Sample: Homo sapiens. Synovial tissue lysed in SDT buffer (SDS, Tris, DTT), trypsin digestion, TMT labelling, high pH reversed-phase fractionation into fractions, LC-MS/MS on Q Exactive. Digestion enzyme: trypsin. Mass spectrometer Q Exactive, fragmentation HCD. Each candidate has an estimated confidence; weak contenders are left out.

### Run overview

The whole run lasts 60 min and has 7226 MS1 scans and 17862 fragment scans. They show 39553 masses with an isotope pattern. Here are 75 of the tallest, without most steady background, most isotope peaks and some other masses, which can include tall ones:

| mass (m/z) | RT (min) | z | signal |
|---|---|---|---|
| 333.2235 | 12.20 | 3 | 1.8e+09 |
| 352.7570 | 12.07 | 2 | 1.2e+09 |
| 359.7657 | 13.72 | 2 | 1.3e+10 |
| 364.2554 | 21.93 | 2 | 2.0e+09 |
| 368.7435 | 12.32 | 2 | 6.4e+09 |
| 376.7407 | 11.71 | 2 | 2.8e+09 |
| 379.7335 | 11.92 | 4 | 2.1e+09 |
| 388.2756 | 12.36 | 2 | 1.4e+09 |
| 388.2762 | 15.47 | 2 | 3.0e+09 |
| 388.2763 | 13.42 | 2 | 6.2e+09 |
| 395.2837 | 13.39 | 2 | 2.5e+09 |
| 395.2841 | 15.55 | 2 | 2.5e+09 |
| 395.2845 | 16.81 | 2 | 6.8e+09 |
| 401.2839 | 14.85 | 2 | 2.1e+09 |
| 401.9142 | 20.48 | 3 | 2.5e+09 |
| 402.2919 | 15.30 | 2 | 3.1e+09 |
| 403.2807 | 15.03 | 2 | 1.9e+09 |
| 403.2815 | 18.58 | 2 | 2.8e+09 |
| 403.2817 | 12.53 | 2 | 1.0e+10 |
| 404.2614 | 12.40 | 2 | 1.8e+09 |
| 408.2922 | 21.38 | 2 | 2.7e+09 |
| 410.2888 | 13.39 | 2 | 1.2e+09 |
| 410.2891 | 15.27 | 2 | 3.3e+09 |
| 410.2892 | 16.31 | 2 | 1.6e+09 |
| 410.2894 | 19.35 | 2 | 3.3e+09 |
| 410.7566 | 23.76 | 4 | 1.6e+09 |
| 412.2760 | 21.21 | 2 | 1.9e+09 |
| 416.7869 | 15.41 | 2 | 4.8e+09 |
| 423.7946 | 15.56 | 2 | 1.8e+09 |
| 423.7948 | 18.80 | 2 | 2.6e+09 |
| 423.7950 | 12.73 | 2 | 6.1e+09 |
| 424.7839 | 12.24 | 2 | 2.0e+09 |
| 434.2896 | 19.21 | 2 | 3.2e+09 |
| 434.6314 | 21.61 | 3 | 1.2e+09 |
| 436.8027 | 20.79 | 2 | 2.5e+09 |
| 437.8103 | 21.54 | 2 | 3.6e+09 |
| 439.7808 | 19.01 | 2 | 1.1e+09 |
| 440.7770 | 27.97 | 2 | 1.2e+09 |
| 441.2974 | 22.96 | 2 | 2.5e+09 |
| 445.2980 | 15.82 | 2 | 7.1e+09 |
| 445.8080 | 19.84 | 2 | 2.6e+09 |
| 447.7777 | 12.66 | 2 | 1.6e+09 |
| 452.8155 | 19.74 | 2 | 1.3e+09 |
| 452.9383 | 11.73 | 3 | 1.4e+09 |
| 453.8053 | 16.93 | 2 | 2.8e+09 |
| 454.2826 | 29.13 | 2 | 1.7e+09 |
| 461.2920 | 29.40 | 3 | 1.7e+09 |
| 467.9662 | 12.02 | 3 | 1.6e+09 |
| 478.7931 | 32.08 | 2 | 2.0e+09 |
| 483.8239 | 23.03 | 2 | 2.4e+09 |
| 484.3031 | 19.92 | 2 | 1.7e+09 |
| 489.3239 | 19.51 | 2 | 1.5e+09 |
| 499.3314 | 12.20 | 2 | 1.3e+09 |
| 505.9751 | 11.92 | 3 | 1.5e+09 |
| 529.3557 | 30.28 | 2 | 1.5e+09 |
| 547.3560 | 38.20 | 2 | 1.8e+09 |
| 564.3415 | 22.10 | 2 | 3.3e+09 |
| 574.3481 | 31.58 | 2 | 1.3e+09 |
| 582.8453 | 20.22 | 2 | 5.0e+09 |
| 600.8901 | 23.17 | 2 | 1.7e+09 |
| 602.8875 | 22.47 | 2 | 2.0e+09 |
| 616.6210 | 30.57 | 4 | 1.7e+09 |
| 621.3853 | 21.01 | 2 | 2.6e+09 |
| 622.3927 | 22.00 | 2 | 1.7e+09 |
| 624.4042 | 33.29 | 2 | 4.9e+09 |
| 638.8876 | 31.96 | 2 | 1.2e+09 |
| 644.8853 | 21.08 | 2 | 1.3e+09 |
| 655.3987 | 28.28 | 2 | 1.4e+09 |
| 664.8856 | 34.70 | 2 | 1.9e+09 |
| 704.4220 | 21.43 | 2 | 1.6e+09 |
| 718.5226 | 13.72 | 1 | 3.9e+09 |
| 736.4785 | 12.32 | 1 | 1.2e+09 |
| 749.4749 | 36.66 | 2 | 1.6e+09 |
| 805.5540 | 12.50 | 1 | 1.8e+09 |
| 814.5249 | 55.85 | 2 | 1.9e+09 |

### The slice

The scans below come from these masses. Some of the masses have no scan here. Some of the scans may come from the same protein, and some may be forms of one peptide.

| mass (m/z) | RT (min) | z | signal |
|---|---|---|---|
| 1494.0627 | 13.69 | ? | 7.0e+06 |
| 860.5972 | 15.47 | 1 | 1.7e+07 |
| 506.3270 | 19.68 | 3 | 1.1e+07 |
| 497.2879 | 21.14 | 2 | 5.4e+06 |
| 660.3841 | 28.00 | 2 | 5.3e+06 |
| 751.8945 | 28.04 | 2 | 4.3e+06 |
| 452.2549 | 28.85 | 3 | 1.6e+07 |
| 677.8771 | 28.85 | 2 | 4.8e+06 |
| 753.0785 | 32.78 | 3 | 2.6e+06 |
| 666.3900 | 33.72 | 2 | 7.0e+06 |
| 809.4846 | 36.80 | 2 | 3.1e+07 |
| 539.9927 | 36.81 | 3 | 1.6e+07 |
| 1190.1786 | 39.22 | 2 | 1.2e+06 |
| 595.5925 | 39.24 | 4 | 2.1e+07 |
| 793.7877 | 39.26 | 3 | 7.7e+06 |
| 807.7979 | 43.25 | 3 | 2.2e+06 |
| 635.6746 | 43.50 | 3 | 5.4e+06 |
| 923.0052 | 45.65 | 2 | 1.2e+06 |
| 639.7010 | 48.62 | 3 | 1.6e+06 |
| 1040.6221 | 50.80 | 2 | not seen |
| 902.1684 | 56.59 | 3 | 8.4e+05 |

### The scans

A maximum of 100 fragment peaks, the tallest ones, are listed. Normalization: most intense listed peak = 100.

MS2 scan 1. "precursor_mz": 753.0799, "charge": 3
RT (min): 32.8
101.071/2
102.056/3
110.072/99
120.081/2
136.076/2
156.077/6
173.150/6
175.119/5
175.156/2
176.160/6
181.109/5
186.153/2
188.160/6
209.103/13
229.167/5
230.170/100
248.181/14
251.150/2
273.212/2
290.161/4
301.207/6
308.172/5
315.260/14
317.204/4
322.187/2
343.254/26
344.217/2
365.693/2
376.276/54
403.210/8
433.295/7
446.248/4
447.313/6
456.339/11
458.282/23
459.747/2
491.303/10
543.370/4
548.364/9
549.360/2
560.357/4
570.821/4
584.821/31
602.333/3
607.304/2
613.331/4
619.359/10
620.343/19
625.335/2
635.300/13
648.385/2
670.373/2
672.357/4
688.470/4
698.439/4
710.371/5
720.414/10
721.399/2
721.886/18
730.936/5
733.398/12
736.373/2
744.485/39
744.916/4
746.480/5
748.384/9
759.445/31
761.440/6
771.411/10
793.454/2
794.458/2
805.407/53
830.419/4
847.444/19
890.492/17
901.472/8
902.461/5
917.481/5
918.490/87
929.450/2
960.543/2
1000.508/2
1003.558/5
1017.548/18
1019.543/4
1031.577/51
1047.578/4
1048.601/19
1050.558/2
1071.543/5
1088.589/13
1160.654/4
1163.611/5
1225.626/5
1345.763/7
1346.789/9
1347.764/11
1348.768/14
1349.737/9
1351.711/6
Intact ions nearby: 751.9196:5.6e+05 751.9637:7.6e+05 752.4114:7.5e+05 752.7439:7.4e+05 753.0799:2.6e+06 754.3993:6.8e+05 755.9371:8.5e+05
Ranked matches: unidentified

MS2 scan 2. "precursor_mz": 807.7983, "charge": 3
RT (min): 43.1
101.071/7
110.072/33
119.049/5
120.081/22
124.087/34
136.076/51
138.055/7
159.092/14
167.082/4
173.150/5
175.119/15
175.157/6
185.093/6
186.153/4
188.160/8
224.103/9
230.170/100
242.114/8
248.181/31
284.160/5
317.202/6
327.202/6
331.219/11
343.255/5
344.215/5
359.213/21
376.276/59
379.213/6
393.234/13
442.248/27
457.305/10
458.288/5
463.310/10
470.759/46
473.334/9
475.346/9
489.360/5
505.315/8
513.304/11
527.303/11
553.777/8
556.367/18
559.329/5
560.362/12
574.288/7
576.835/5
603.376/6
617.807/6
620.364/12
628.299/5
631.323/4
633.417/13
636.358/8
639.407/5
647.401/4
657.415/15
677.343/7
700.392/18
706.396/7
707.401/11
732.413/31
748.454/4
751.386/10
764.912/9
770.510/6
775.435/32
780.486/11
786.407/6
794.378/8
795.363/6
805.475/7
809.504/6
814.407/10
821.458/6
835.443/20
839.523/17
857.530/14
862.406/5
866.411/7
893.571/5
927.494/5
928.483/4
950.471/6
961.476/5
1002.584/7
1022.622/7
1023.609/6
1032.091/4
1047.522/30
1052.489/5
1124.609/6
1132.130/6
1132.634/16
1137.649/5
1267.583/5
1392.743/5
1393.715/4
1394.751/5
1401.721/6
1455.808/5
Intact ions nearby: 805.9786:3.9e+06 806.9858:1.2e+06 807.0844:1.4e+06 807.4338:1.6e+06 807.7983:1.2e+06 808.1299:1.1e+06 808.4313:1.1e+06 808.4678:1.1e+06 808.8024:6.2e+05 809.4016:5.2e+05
Ranked matches:
1) (+229.16)-EFGGGHIK(+229.16)DELFGTVK(+229.16): 0.99
Assignments:
230.170: cleaved tag
376.276: y(1)
110.072: immonium H
120.081: immonium F
359.213: b(1)
700.392: b(9)^2+
633.417: y(4)
620.364: y(13)^3+
331.219: a(1)
780.486: y(5)
814.407: b(6)
764.912: b(10)^2+
475.346: y(2)
1022.622: y(7)
677.343: b(5)
821.458: b(11)^2+
927.494: b(7)
893.571: y(6)
1137.649: y(8)
1032.091: y(15)^2+

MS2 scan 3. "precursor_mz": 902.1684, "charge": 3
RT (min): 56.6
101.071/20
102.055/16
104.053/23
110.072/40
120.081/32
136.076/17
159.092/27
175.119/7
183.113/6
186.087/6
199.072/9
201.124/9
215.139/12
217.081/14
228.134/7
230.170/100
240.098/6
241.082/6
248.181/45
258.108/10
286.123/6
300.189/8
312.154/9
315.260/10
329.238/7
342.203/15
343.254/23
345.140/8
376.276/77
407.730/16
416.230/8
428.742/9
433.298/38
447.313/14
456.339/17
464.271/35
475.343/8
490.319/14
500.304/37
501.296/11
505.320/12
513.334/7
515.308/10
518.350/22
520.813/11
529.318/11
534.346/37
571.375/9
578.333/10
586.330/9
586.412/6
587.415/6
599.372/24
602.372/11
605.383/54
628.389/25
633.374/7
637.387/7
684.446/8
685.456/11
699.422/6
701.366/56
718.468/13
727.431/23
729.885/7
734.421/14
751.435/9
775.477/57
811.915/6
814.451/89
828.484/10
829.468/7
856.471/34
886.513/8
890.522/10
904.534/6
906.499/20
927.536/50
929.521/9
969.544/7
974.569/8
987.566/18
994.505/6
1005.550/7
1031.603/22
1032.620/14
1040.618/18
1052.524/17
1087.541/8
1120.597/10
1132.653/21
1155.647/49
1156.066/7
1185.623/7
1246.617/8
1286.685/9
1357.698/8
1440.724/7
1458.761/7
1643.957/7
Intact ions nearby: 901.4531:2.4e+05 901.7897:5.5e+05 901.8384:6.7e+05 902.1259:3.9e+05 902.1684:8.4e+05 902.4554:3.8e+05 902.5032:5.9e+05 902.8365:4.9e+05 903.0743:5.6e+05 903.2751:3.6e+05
Ranked matches:
1) (+229.16)-DLGADIILDMATLTGAQGIATGK(+229.16) selected as M+1: 0.98
Assignments:
230.170: cleaved tag
814.451: b(6)
376.276: y(1)
701.366: b(5)
605.383: y(4)
927.536: b(7)
1155.647: b(9)
433.298: y(2)
534.346: y(3)
104.053: immonium M
1031.603: y(9)
1132.653: y(10)
101.071: immonium Q
1040.618: b(8)
342.203: int. DII
718.468: y(5)
515.308: b(3)
1286.685: b(10)
886.513: y(7)-17
1458.761: b(12)

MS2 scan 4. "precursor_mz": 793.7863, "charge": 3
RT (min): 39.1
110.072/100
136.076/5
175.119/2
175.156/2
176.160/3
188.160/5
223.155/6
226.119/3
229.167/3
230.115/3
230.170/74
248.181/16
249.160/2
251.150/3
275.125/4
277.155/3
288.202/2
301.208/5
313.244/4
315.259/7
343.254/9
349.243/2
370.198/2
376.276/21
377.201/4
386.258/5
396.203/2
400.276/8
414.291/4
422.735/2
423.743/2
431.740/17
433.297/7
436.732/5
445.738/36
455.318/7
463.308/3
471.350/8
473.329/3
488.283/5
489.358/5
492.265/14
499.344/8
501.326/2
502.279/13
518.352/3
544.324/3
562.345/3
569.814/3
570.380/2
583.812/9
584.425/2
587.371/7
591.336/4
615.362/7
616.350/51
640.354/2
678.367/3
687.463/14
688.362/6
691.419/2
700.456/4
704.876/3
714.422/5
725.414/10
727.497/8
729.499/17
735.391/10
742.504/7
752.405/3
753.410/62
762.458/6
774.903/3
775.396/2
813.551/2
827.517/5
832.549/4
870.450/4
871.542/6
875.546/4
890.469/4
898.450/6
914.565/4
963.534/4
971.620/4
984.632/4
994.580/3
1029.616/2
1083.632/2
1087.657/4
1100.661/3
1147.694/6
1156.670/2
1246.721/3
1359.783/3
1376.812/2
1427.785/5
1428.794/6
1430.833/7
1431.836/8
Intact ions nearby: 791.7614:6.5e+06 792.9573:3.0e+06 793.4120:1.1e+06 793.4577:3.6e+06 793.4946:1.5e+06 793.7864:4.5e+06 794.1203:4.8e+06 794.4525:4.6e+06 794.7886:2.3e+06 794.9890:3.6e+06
Ranked matches:
1) (+229.16)-ALSDHHIYLEGTLLK(+229.16)PN: 0.99
Assignments:
110.072: immonium H
230.170: cleaved tag
753.410: b(5)
616.350: b(4)
445.738: b(6)^2+
502.279: b(7)^2+
725.414: a(5)
583.812: b(8)^2+
471.350: int. LK(+229.16)
587.371: y(3)
455.318: int. K(+229.16)P
223.155: int. HI-28
136.076: immonium Y
436.732: b(6)-18^2+
301.208: b(1)
700.456: y(4)
890.469: b(6)
275.125: int. HH
414.291: b(2)
251.150: int. HI
774.903: b(12)-18^2+
473.329: a(3)
1359.783: y(10)-17
230.115: y(2)
1100.661: y(8)
277.155: int. IY
704.876: b(10)^2+
501.326: b(3)
640.354: b(9)^2+
249.160: int. IY-28
1083.632: y(8)-17
1376.812: y(10)

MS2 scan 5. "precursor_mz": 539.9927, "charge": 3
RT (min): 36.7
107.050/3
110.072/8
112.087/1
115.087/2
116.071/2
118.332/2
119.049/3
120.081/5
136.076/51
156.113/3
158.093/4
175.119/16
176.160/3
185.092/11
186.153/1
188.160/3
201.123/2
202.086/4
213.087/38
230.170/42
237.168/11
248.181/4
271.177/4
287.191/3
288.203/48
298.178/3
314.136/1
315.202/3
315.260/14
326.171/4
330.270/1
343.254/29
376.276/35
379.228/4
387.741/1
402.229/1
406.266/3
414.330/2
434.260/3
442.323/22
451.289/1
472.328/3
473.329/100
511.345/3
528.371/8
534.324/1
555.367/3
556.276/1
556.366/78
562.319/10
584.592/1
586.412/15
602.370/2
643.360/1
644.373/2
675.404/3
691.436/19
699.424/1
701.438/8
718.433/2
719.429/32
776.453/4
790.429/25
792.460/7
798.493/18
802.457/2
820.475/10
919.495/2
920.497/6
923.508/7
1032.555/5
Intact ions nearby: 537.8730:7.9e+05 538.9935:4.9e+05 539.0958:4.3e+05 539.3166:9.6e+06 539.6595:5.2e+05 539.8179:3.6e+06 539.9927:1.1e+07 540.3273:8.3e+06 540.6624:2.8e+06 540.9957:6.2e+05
Ranked matches:
1) (+229.16)-IVNYTPDLPK(+229.16): 0.99
Assignments:
473.329: y(2)
556.366: b(3)
136.076: immonium Y
230.170: cleaved tag
213.087: int. PD
376.276: y(1)
719.429: b(4)
343.254: b(1)
442.323: b(2)
691.436: a(4)
798.493: y(5)
586.412: y(3)
315.260: a(1)
185.092: int. PD-28
237.168: y(2)^2+
820.475: b(5)
701.438: y(4)
528.371: a(3)
1032.555: b(7)
326.171: int. PDL
414.330: a(2)
314.136: int. TPD

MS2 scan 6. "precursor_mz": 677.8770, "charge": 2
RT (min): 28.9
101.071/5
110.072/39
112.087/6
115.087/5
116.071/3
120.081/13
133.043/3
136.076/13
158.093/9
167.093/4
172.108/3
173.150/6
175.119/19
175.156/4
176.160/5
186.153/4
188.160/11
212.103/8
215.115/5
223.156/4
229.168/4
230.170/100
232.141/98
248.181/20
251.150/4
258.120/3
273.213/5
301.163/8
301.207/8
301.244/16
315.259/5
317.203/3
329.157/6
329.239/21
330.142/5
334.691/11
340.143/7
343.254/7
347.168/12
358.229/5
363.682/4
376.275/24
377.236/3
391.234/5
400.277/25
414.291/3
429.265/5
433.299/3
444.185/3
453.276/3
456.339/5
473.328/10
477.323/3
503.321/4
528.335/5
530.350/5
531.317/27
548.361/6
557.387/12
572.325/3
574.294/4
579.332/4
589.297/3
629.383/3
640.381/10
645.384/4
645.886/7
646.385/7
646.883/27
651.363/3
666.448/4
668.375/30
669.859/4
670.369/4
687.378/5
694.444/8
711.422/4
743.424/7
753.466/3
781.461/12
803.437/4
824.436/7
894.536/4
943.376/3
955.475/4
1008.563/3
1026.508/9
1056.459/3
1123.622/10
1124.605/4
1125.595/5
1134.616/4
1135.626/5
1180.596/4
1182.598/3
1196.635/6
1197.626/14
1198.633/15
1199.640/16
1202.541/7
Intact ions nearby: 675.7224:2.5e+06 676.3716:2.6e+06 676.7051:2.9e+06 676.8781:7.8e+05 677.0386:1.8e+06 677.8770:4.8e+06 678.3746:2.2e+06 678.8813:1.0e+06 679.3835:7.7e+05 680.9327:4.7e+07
Ranked matches:
1) (+229.16)-VAMHILNN(+0.98)GR: 0.99
Assignments:
230.170: cleaved tag
232.141: y(2)
110.072: immonium H
668.375: b(4)
531.317: b(3)
400.277: b(2)
329.239: b(1)
175.119: y(1)
301.244: a(1)
347.168: y(3)
781.461: b(5)
1123.622: b(8)
640.381: a(4)
1026.508: y(9)
158.093: y(1)-17
340.143: int. AMH
824.436: y(7)
112.087: immonium R-17
329.157: y(3)-18
215.115: y(2)-17
687.378: y(6)
330.142: y(3)-17
391.234: b(5)^2+
955.475: y(8)
574.294: y(5)
503.321: a(3)
894.536: b(6)
444.185: y(4)-17
753.466: a(5)

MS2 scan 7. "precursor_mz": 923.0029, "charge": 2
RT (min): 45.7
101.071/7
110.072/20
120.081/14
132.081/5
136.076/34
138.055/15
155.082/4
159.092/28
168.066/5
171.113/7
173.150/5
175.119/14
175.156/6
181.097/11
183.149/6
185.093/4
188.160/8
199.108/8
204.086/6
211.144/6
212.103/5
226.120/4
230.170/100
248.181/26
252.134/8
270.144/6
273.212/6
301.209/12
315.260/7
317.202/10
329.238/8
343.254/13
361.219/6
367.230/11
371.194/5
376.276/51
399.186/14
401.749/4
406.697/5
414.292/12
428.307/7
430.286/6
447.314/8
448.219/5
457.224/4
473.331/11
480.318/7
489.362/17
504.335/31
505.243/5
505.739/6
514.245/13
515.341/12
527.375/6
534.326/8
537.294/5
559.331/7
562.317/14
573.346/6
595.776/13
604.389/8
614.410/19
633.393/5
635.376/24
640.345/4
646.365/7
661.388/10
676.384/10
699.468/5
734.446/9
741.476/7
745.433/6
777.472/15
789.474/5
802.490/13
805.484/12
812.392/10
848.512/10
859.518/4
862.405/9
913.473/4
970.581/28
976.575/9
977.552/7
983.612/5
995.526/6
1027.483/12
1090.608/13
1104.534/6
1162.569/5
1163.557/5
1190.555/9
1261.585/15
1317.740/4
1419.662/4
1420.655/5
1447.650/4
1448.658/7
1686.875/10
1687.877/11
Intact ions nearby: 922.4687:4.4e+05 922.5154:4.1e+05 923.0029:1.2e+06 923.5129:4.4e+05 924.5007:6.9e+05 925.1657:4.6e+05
Ranked matches:
1) (+229.16)-SLESVYSLYPTLSR selected as M+1: 0.80
2) (+229.16)-AILVDLEPGTMDSVR: 0.05
More than one peptide fits the precursor and some of the fragments.
Assignments (top candidate):
230.170: cleaved tag
136.076: immonium Y
175.119: y(1)
1090.608: b(8)-18
317.202: b(1)
559.331: b(3)
646.365: b(4)
430.286: b(2)
745.433: b(5)
995.526: b(7)
573.346: y(5)

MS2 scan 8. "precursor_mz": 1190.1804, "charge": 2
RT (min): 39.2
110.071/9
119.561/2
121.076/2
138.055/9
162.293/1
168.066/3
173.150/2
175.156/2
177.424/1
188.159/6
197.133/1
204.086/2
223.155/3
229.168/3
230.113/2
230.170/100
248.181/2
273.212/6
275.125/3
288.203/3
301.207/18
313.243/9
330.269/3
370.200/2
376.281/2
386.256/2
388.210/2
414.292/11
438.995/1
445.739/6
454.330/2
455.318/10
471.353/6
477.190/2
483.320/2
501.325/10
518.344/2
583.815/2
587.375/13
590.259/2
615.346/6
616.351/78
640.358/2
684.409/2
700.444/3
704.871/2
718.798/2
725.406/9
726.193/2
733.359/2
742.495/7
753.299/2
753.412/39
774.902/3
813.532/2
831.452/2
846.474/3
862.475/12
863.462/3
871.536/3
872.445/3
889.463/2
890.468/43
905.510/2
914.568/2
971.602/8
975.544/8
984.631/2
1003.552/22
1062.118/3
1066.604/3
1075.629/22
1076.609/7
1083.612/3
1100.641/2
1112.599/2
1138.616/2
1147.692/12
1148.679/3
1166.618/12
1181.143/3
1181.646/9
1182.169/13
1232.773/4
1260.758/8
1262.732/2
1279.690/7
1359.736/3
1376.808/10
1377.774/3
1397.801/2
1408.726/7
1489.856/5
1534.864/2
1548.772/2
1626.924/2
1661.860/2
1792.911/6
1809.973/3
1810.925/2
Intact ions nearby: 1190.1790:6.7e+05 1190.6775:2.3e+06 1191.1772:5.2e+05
Same neutral mass as scan 4, at another charge and at about the same time. The peaks in common include scan 4's b(8)^2+, b(9)^2+, b(10)^2+, y(2), y(3), y(4), y(8) and y(10).
Ranked matches:
1) (+229.16)-ALSDHHIYLEGTLLK(+229.16)PN: 0.99
Assignments:
230.170: cleaved tag
616.351: b(4)
890.468: b(6)
753.412: b(5)
1075.629: b(15)^2+
1003.552: b(7)
301.207: b(1)
587.375: y(3)
1166.618: b(8)
862.475: a(6)
414.292: b(2)
455.318: int. K(+229.16)P
501.325: b(3)
1376.808: y(10)
1181.646: prec-17^2+
110.071: immonium H
971.602: y(7)
1408.726: b(10)
1279.690: b(9)
273.212: a(1)
1489.856: y(11)
700.444: y(4)
774.902: b(12)-18^2+
1066.604: b(15)-18^2+
872.445: b(6)-18
275.125: int. HH
1083.612: y(8)-17
1138.616: a(8)
1548.772: b(12)-18
813.532: y(5)
583.815: b(8)^2+
1626.924: y(12)
704.871: b(10)^2+
1661.860: b(13)-18
1100.641: y(8)
230.113: y(2)
640.358: b(9)^2+
483.320: b(3)-18
388.210: int. HHI
831.452: b(13)-18^2+

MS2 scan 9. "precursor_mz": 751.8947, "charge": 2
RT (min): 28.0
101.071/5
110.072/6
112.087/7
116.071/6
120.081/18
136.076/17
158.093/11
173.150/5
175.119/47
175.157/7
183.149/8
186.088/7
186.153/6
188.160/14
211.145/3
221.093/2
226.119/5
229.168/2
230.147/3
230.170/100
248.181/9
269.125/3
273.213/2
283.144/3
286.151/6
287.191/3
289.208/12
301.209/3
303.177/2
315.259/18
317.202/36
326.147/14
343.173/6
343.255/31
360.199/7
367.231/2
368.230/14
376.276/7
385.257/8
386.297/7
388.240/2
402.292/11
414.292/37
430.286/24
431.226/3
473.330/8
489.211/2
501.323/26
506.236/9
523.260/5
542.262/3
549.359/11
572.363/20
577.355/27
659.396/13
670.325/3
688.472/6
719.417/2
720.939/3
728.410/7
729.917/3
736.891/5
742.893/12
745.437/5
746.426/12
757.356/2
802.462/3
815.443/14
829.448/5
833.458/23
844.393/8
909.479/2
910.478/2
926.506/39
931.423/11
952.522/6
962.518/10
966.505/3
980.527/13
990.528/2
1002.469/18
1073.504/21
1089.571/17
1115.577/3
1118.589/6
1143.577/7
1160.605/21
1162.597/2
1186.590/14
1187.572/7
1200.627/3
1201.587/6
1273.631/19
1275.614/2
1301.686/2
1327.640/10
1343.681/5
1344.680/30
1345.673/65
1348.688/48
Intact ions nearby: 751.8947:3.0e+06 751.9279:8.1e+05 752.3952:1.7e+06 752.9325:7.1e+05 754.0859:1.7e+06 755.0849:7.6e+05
Ranked matches:
1) (+229.16)-SLAASSSFYGQR: 0.99
Assignments:
230.170: cleaved tag
175.119: y(1)
317.202: b(1)
501.323: b(3)
430.286: b(2)
833.458: b(7)
1073.504: y(10)
572.363: b(4)
1002.469: y(9)
120.081: immonium F
136.076: immonium Y
1186.590: y(11)
815.443: b(7)-18
659.396: b(5)
980.527: b(8)
746.426: b(6)
742.893: prec-18^2+
289.208: a(1)
931.423: y(8)
158.093: y(1)-17
402.292: a(2)
962.518: b(8)-18
506.236: y(4)-17
844.393: y(7)
473.330: a(3)
728.410: b(6)-18
360.199: y(3)
112.087: immonium R-17
1143.577: b(9)
343.173: y(3)-17
286.151: y(2)-17
101.071: immonium Q
523.260: y(4)
1200.627: b(10)
670.325: y(5)
757.356: y(6)
303.177: y(2)

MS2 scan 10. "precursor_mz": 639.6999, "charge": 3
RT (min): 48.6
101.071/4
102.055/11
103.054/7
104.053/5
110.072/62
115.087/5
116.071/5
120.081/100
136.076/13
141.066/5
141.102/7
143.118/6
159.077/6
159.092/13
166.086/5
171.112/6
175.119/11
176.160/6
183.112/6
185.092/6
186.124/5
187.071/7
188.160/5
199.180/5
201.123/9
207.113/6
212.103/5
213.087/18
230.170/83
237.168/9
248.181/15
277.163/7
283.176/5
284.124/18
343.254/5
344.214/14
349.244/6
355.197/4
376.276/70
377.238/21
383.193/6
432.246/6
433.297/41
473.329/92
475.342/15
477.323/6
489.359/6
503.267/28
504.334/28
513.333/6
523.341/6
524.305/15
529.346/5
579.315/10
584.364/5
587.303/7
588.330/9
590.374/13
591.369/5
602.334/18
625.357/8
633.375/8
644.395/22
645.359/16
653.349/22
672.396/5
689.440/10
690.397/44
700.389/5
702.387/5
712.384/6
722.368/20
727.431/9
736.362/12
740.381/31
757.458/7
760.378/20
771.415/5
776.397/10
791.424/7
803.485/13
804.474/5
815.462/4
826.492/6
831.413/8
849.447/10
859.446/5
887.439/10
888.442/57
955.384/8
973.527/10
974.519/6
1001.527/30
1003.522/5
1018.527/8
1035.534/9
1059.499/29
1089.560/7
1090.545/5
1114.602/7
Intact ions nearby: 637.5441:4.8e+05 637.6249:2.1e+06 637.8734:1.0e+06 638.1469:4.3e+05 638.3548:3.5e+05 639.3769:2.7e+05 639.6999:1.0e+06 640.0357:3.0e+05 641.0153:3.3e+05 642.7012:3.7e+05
Ranked matches:
1) (+229.16)-NPFGN(+0.98)AGLLLGEAGK(+229.16): 0.99
Assignments:
120.081: immonium F
230.170: cleaved tag
376.276: y(1)
888.442: b(7)
690.397: y(5)
433.297: y(2)
1001.527: b(8)
504.334: y(3)
760.378: b(5)
645.359: b(4)
344.214: b(1)
803.485: y(6)
102.055: immonium E
973.527: a(8)
588.330: b(3)
633.375: y(4)
831.413: b(6)
1114.602: b(9)
672.396: y(5)-18

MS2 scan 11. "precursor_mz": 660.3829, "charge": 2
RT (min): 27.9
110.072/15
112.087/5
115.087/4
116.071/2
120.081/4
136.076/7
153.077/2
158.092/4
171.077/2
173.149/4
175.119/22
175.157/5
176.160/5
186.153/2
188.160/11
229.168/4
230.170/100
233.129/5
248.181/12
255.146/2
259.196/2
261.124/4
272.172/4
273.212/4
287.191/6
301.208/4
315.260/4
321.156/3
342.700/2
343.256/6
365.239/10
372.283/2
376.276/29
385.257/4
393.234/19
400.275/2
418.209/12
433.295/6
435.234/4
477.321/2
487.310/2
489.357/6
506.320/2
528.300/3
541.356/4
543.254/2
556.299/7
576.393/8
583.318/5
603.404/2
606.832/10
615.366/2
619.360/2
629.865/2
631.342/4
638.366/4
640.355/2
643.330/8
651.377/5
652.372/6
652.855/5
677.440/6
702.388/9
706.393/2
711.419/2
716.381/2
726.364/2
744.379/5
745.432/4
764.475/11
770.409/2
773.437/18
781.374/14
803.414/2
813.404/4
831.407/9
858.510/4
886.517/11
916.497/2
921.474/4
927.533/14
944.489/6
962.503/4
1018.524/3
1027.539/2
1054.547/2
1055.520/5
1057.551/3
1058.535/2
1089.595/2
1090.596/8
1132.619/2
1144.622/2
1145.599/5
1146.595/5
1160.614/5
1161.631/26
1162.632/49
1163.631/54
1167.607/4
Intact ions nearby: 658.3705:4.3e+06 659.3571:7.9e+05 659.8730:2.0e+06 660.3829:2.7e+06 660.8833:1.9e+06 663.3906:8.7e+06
Ranked matches:
1) (+229.16)-YYSTSLK(+229.16): 0.99
Assignments:
230.170: cleaved tag
376.276: y(1)
393.234: b(1)
927.533: y(6)
764.475: y(5)
365.239: a(1)
831.407: b(5)
576.393: y(3)
643.330: b(3)
136.076: immonium Y
556.299: b(2)
489.357: y(2)
677.440: y(4)
944.489: b(6)
744.379: b(4)
651.377: prec-18^2+
813.404: b(5)-18
528.300: a(2)
803.414: a(5)
716.381: a(4)
726.364: b(4)-18
916.497: a(6)

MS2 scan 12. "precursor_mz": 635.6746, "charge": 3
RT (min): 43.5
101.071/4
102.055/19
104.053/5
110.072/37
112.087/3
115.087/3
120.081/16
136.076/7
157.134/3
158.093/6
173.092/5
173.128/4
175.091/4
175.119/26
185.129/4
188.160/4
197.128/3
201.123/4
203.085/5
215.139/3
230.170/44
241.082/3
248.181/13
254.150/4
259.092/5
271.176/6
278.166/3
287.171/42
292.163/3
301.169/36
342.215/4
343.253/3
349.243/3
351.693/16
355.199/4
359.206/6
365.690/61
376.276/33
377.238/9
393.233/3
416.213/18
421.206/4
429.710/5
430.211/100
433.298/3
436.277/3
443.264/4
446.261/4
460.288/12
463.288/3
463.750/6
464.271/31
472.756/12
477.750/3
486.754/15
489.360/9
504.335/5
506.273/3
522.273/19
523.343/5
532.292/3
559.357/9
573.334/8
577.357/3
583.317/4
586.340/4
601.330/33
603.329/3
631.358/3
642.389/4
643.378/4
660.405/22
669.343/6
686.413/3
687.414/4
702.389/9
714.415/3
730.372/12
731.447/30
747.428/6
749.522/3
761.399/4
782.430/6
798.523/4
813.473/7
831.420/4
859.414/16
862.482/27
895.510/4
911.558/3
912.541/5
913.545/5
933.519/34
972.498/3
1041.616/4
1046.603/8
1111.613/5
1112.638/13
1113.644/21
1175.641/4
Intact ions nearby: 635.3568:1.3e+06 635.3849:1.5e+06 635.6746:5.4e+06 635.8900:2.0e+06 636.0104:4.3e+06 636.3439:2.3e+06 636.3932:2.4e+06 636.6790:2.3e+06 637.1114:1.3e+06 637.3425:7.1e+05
Ranked matches:
1) (+229.16)-FSHEEIAMATVTALR: 0.99
Assignments:
430.211: b(5)^2+
365.690: b(4)^2+
230.170: cleaved tag
110.072: immonium H
301.169: b(3)^2+
933.519: y(9)
601.330: b(3)
464.271: b(2)
731.447: y(7)
862.482: y(8)
175.119: y(1)
660.405: y(6)
102.055: immonium E
522.273: b(7)^2+
120.081: immonium F
859.414: b(5)
486.754: b(6)^2+
730.372: b(4)
460.288: y(4)
559.357: y(5)
377.238: b(1)
573.334: a(3)
1046.603: y(10)
271.176: y(2)-17
158.093: y(1)-17
259.092: int. EE
203.085: int. AM
173.092: int. AT
104.053: immonium M
831.420: a(5)
1175.641: y(11)
421.206: b(5)-18^2+
443.264: y(4)-17
185.129: int. IA
446.261: b(2)-18
201.123: int. TV
583.317: b(3)-18
642.389: y(6)-18
175.091: int. AM-28
173.128: int. TV-28
342.215: y(3)-17
643.378: y(6)-17
157.134: int. IA-28
241.082: int. EE-18
436.277: a(2)
349.243: a(1)
972.498: b(6)
112.087: immonium R-17
714.415: y(7)-17
477.750: b(6)-18^2+
292.163: b(3)-18^2+

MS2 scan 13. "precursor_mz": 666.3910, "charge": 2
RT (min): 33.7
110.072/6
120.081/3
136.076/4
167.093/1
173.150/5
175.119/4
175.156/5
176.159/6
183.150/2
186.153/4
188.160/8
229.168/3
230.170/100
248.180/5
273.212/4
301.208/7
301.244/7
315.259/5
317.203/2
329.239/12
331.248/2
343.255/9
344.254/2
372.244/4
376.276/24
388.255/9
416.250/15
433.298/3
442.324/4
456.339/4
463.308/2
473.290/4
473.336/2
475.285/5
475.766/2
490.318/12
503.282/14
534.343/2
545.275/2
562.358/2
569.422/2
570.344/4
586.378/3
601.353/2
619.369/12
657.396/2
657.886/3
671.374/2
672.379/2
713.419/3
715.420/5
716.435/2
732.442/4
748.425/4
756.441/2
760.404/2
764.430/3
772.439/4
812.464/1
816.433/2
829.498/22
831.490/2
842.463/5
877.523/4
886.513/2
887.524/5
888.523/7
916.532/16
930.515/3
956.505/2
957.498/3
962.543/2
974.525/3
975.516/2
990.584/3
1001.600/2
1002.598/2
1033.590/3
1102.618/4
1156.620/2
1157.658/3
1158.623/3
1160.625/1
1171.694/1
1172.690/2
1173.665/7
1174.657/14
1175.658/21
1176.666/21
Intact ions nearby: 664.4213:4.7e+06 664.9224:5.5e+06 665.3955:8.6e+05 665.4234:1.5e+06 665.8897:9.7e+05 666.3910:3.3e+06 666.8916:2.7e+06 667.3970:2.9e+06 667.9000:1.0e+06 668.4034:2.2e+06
Ranked matches:
1) (+229.16)-WSPLENK(+229.16): 0.99
Assignments:
230.170: cleaved tag
376.276: y(1)
829.498: y(5)
916.532: y(6)
416.250: b(1)
503.282: b(2)
490.318: y(2)
388.255: a(1)
475.285: a(2)
842.463: b(5)
715.420: y(4)-17
473.290: y(2)-17
732.442: y(4)
713.419: b(4)
956.505: b(6)
601.353: y(3)-18
812.464: y(5)-17

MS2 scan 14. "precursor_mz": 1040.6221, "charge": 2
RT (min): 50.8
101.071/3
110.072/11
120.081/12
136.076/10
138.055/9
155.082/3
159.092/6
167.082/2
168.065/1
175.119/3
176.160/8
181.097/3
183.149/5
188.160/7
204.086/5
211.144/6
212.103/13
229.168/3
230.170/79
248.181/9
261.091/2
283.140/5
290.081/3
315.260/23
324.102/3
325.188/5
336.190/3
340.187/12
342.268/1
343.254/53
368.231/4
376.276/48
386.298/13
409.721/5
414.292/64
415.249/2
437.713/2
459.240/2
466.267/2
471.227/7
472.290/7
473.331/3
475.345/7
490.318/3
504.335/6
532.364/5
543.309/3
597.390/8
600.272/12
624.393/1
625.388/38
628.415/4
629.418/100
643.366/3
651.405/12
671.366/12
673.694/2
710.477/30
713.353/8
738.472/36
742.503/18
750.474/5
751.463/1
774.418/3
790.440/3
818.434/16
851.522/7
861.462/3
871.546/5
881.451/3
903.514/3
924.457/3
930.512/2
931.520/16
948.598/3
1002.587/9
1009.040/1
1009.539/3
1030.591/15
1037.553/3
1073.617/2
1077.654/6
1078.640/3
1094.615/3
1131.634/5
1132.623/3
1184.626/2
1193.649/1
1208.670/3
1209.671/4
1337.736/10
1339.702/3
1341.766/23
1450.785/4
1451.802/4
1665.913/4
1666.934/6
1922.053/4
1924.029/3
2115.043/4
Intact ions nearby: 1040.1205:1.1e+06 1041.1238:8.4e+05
Ranked matches:
1) (+229.16)-LAPNIPLEMELPGVK(+229.16) selected as M+1: 0.99
Assignments:
629.418: y(4)
230.170: cleaved tag
414.292: b(2)
343.254: b(1)
376.276: y(1)
625.388: b(4)
738.472: b(5)
710.477: a(5)
1341.766: y(10)
315.260: a(1)
742.503: y(5)
386.298: a(2)
212.103: int. PN
600.272: int. PLEME
340.187: int. PLE
1337.736: b(10)
1002.587: y(7)
713.353: int. PLEMEL
597.390: a(4)
475.345: y(2)
471.227: int. PLEM
211.144: int. IP
1077.654: b(8)
325.188: int. PNI
871.546: y(6)
1131.634: y(8)
532.364: y(3)
183.149: int. IP-28
283.140: int. APN
155.082: int. PG
261.091: int. EM

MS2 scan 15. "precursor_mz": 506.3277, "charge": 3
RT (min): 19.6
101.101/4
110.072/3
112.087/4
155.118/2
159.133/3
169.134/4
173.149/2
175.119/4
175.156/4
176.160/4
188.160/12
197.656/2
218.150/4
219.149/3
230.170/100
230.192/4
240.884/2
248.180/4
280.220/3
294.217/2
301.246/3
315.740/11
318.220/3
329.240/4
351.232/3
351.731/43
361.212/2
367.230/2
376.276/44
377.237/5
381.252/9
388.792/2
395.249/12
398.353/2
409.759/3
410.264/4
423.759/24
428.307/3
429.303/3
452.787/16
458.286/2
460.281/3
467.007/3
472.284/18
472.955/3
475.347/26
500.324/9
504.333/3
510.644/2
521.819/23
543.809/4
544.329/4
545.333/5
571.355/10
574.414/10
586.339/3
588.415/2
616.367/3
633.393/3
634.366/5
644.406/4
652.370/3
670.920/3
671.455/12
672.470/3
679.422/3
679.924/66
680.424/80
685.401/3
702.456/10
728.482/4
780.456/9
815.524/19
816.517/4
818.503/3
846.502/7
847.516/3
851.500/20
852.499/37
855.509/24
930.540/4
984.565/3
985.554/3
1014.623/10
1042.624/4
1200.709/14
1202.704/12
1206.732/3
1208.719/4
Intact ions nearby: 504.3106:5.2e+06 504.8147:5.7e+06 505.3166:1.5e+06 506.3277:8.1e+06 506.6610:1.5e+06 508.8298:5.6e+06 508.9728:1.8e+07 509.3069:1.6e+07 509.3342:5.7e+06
Ranked matches:
1) (+229.16)-K(+229.16)DSGPVVK(+229.16): 0.99
Assignments:
230.170: cleaved tag
376.276: y(1)
351.731: b(2)^2+
475.347: y(2)
423.759: b(4)^2+
521.819: b(6)^2+
815.524: y(6)
472.284: b(5)^2+
671.455: y(4)
395.249: b(3)^2+
702.456: b(2)
574.414: y(3)
571.355: b(7)^2+
500.324: prec-18^3+
846.502: b(4)
1042.624: b(6)
728.482: y(5)
930.540: y(7)
294.217: b(1)^2+

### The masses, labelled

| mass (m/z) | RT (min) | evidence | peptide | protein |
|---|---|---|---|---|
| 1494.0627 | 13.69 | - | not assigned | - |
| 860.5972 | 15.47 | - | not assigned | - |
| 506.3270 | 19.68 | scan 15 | (+229.16)-K(+229.16)DSGPVVK(+229.16) | MMP3 |
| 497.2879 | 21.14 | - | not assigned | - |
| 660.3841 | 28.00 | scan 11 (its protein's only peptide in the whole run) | (+229.16)-YYSTSLK(+229.16) | IGHV2-70 (rests on one peptide) |
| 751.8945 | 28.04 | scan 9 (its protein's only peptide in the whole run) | (+229.16)-SLAASSSFYGQR | MOGS (rests on one peptide) |
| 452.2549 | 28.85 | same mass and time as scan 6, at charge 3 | (+229.16)-VAMHILNN(+0.98)GR | ACADVL |
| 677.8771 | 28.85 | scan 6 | (+229.16)-VAMHILNN(+0.98)GR | ACADVL |
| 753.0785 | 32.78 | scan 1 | not assigned | - |
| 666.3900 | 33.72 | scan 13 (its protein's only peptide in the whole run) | (+229.16)-WSPLENK(+229.16) | ARPC1A (rests on one peptide) |
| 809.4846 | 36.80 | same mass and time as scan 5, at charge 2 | (+229.16)-IVNYTPDLPK(+229.16) | MMP3 |
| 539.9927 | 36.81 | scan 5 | (+229.16)-IVNYTPDLPK(+229.16) | MMP3 |
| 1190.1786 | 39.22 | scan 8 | (+229.16)-ALSDHHIYLEGTLLK(+229.16)PN | ALDOA |
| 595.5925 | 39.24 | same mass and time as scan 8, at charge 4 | (+229.16)-ALSDHHIYLEGTLLK(+229.16)PN | ALDOA |
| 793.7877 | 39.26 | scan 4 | (+229.16)-ALSDHHIYLEGTLLK(+229.16)PN | ALDOA |
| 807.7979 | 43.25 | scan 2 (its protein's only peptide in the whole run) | (+229.16)-EFGGGHIK(+229.16)DELFGTVK(+229.16) | TWF2 (rests on one peptide) |
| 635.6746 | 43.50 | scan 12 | (+229.16)-FSHEEIAMATVTALR | ALDOA |
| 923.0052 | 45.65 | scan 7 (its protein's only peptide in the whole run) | (+229.16)-SLESVYSLYPTLSR selected as M+1 (uncertain) | ATM, if the peptide is right (rests on one peptide) |
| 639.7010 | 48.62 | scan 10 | (+229.16)-NPFGN(+0.98)AGLLLGEAGK(+229.16) | ACADVL |
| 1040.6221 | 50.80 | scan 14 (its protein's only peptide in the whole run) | (+229.16)-LAPNIPLEMELPGVK(+229.16) selected as M+1 | PDLIM3 (rests on one peptide) |
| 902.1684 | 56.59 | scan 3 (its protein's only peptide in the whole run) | (+229.16)-DLGADIILDMATLTGAQGIATGK(+229.16) selected as M+1 | NPEPL1 (rests on one peptide) |

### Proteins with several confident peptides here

- Scans 4, 8 and 12: 2 peptides of Fructose-bisphosphate aldolase A (ALDOA, P04075). These scans cover residues 216-232 and 244-258 of its 364 residues.
- Scans 5 and 15: 2 peptides of Stromelysin-1 (MMP3, P08254). These scans cover residues 55-62 and 118-127 of its 477 residues.
- Scans 6 and 10: 2 peptides of Very long-chain specific acyl-CoA dehydrogenase, mitochondrial (ACADVL, P49748). These scans cover residues 332-341 and 493-507 of its 655 residues.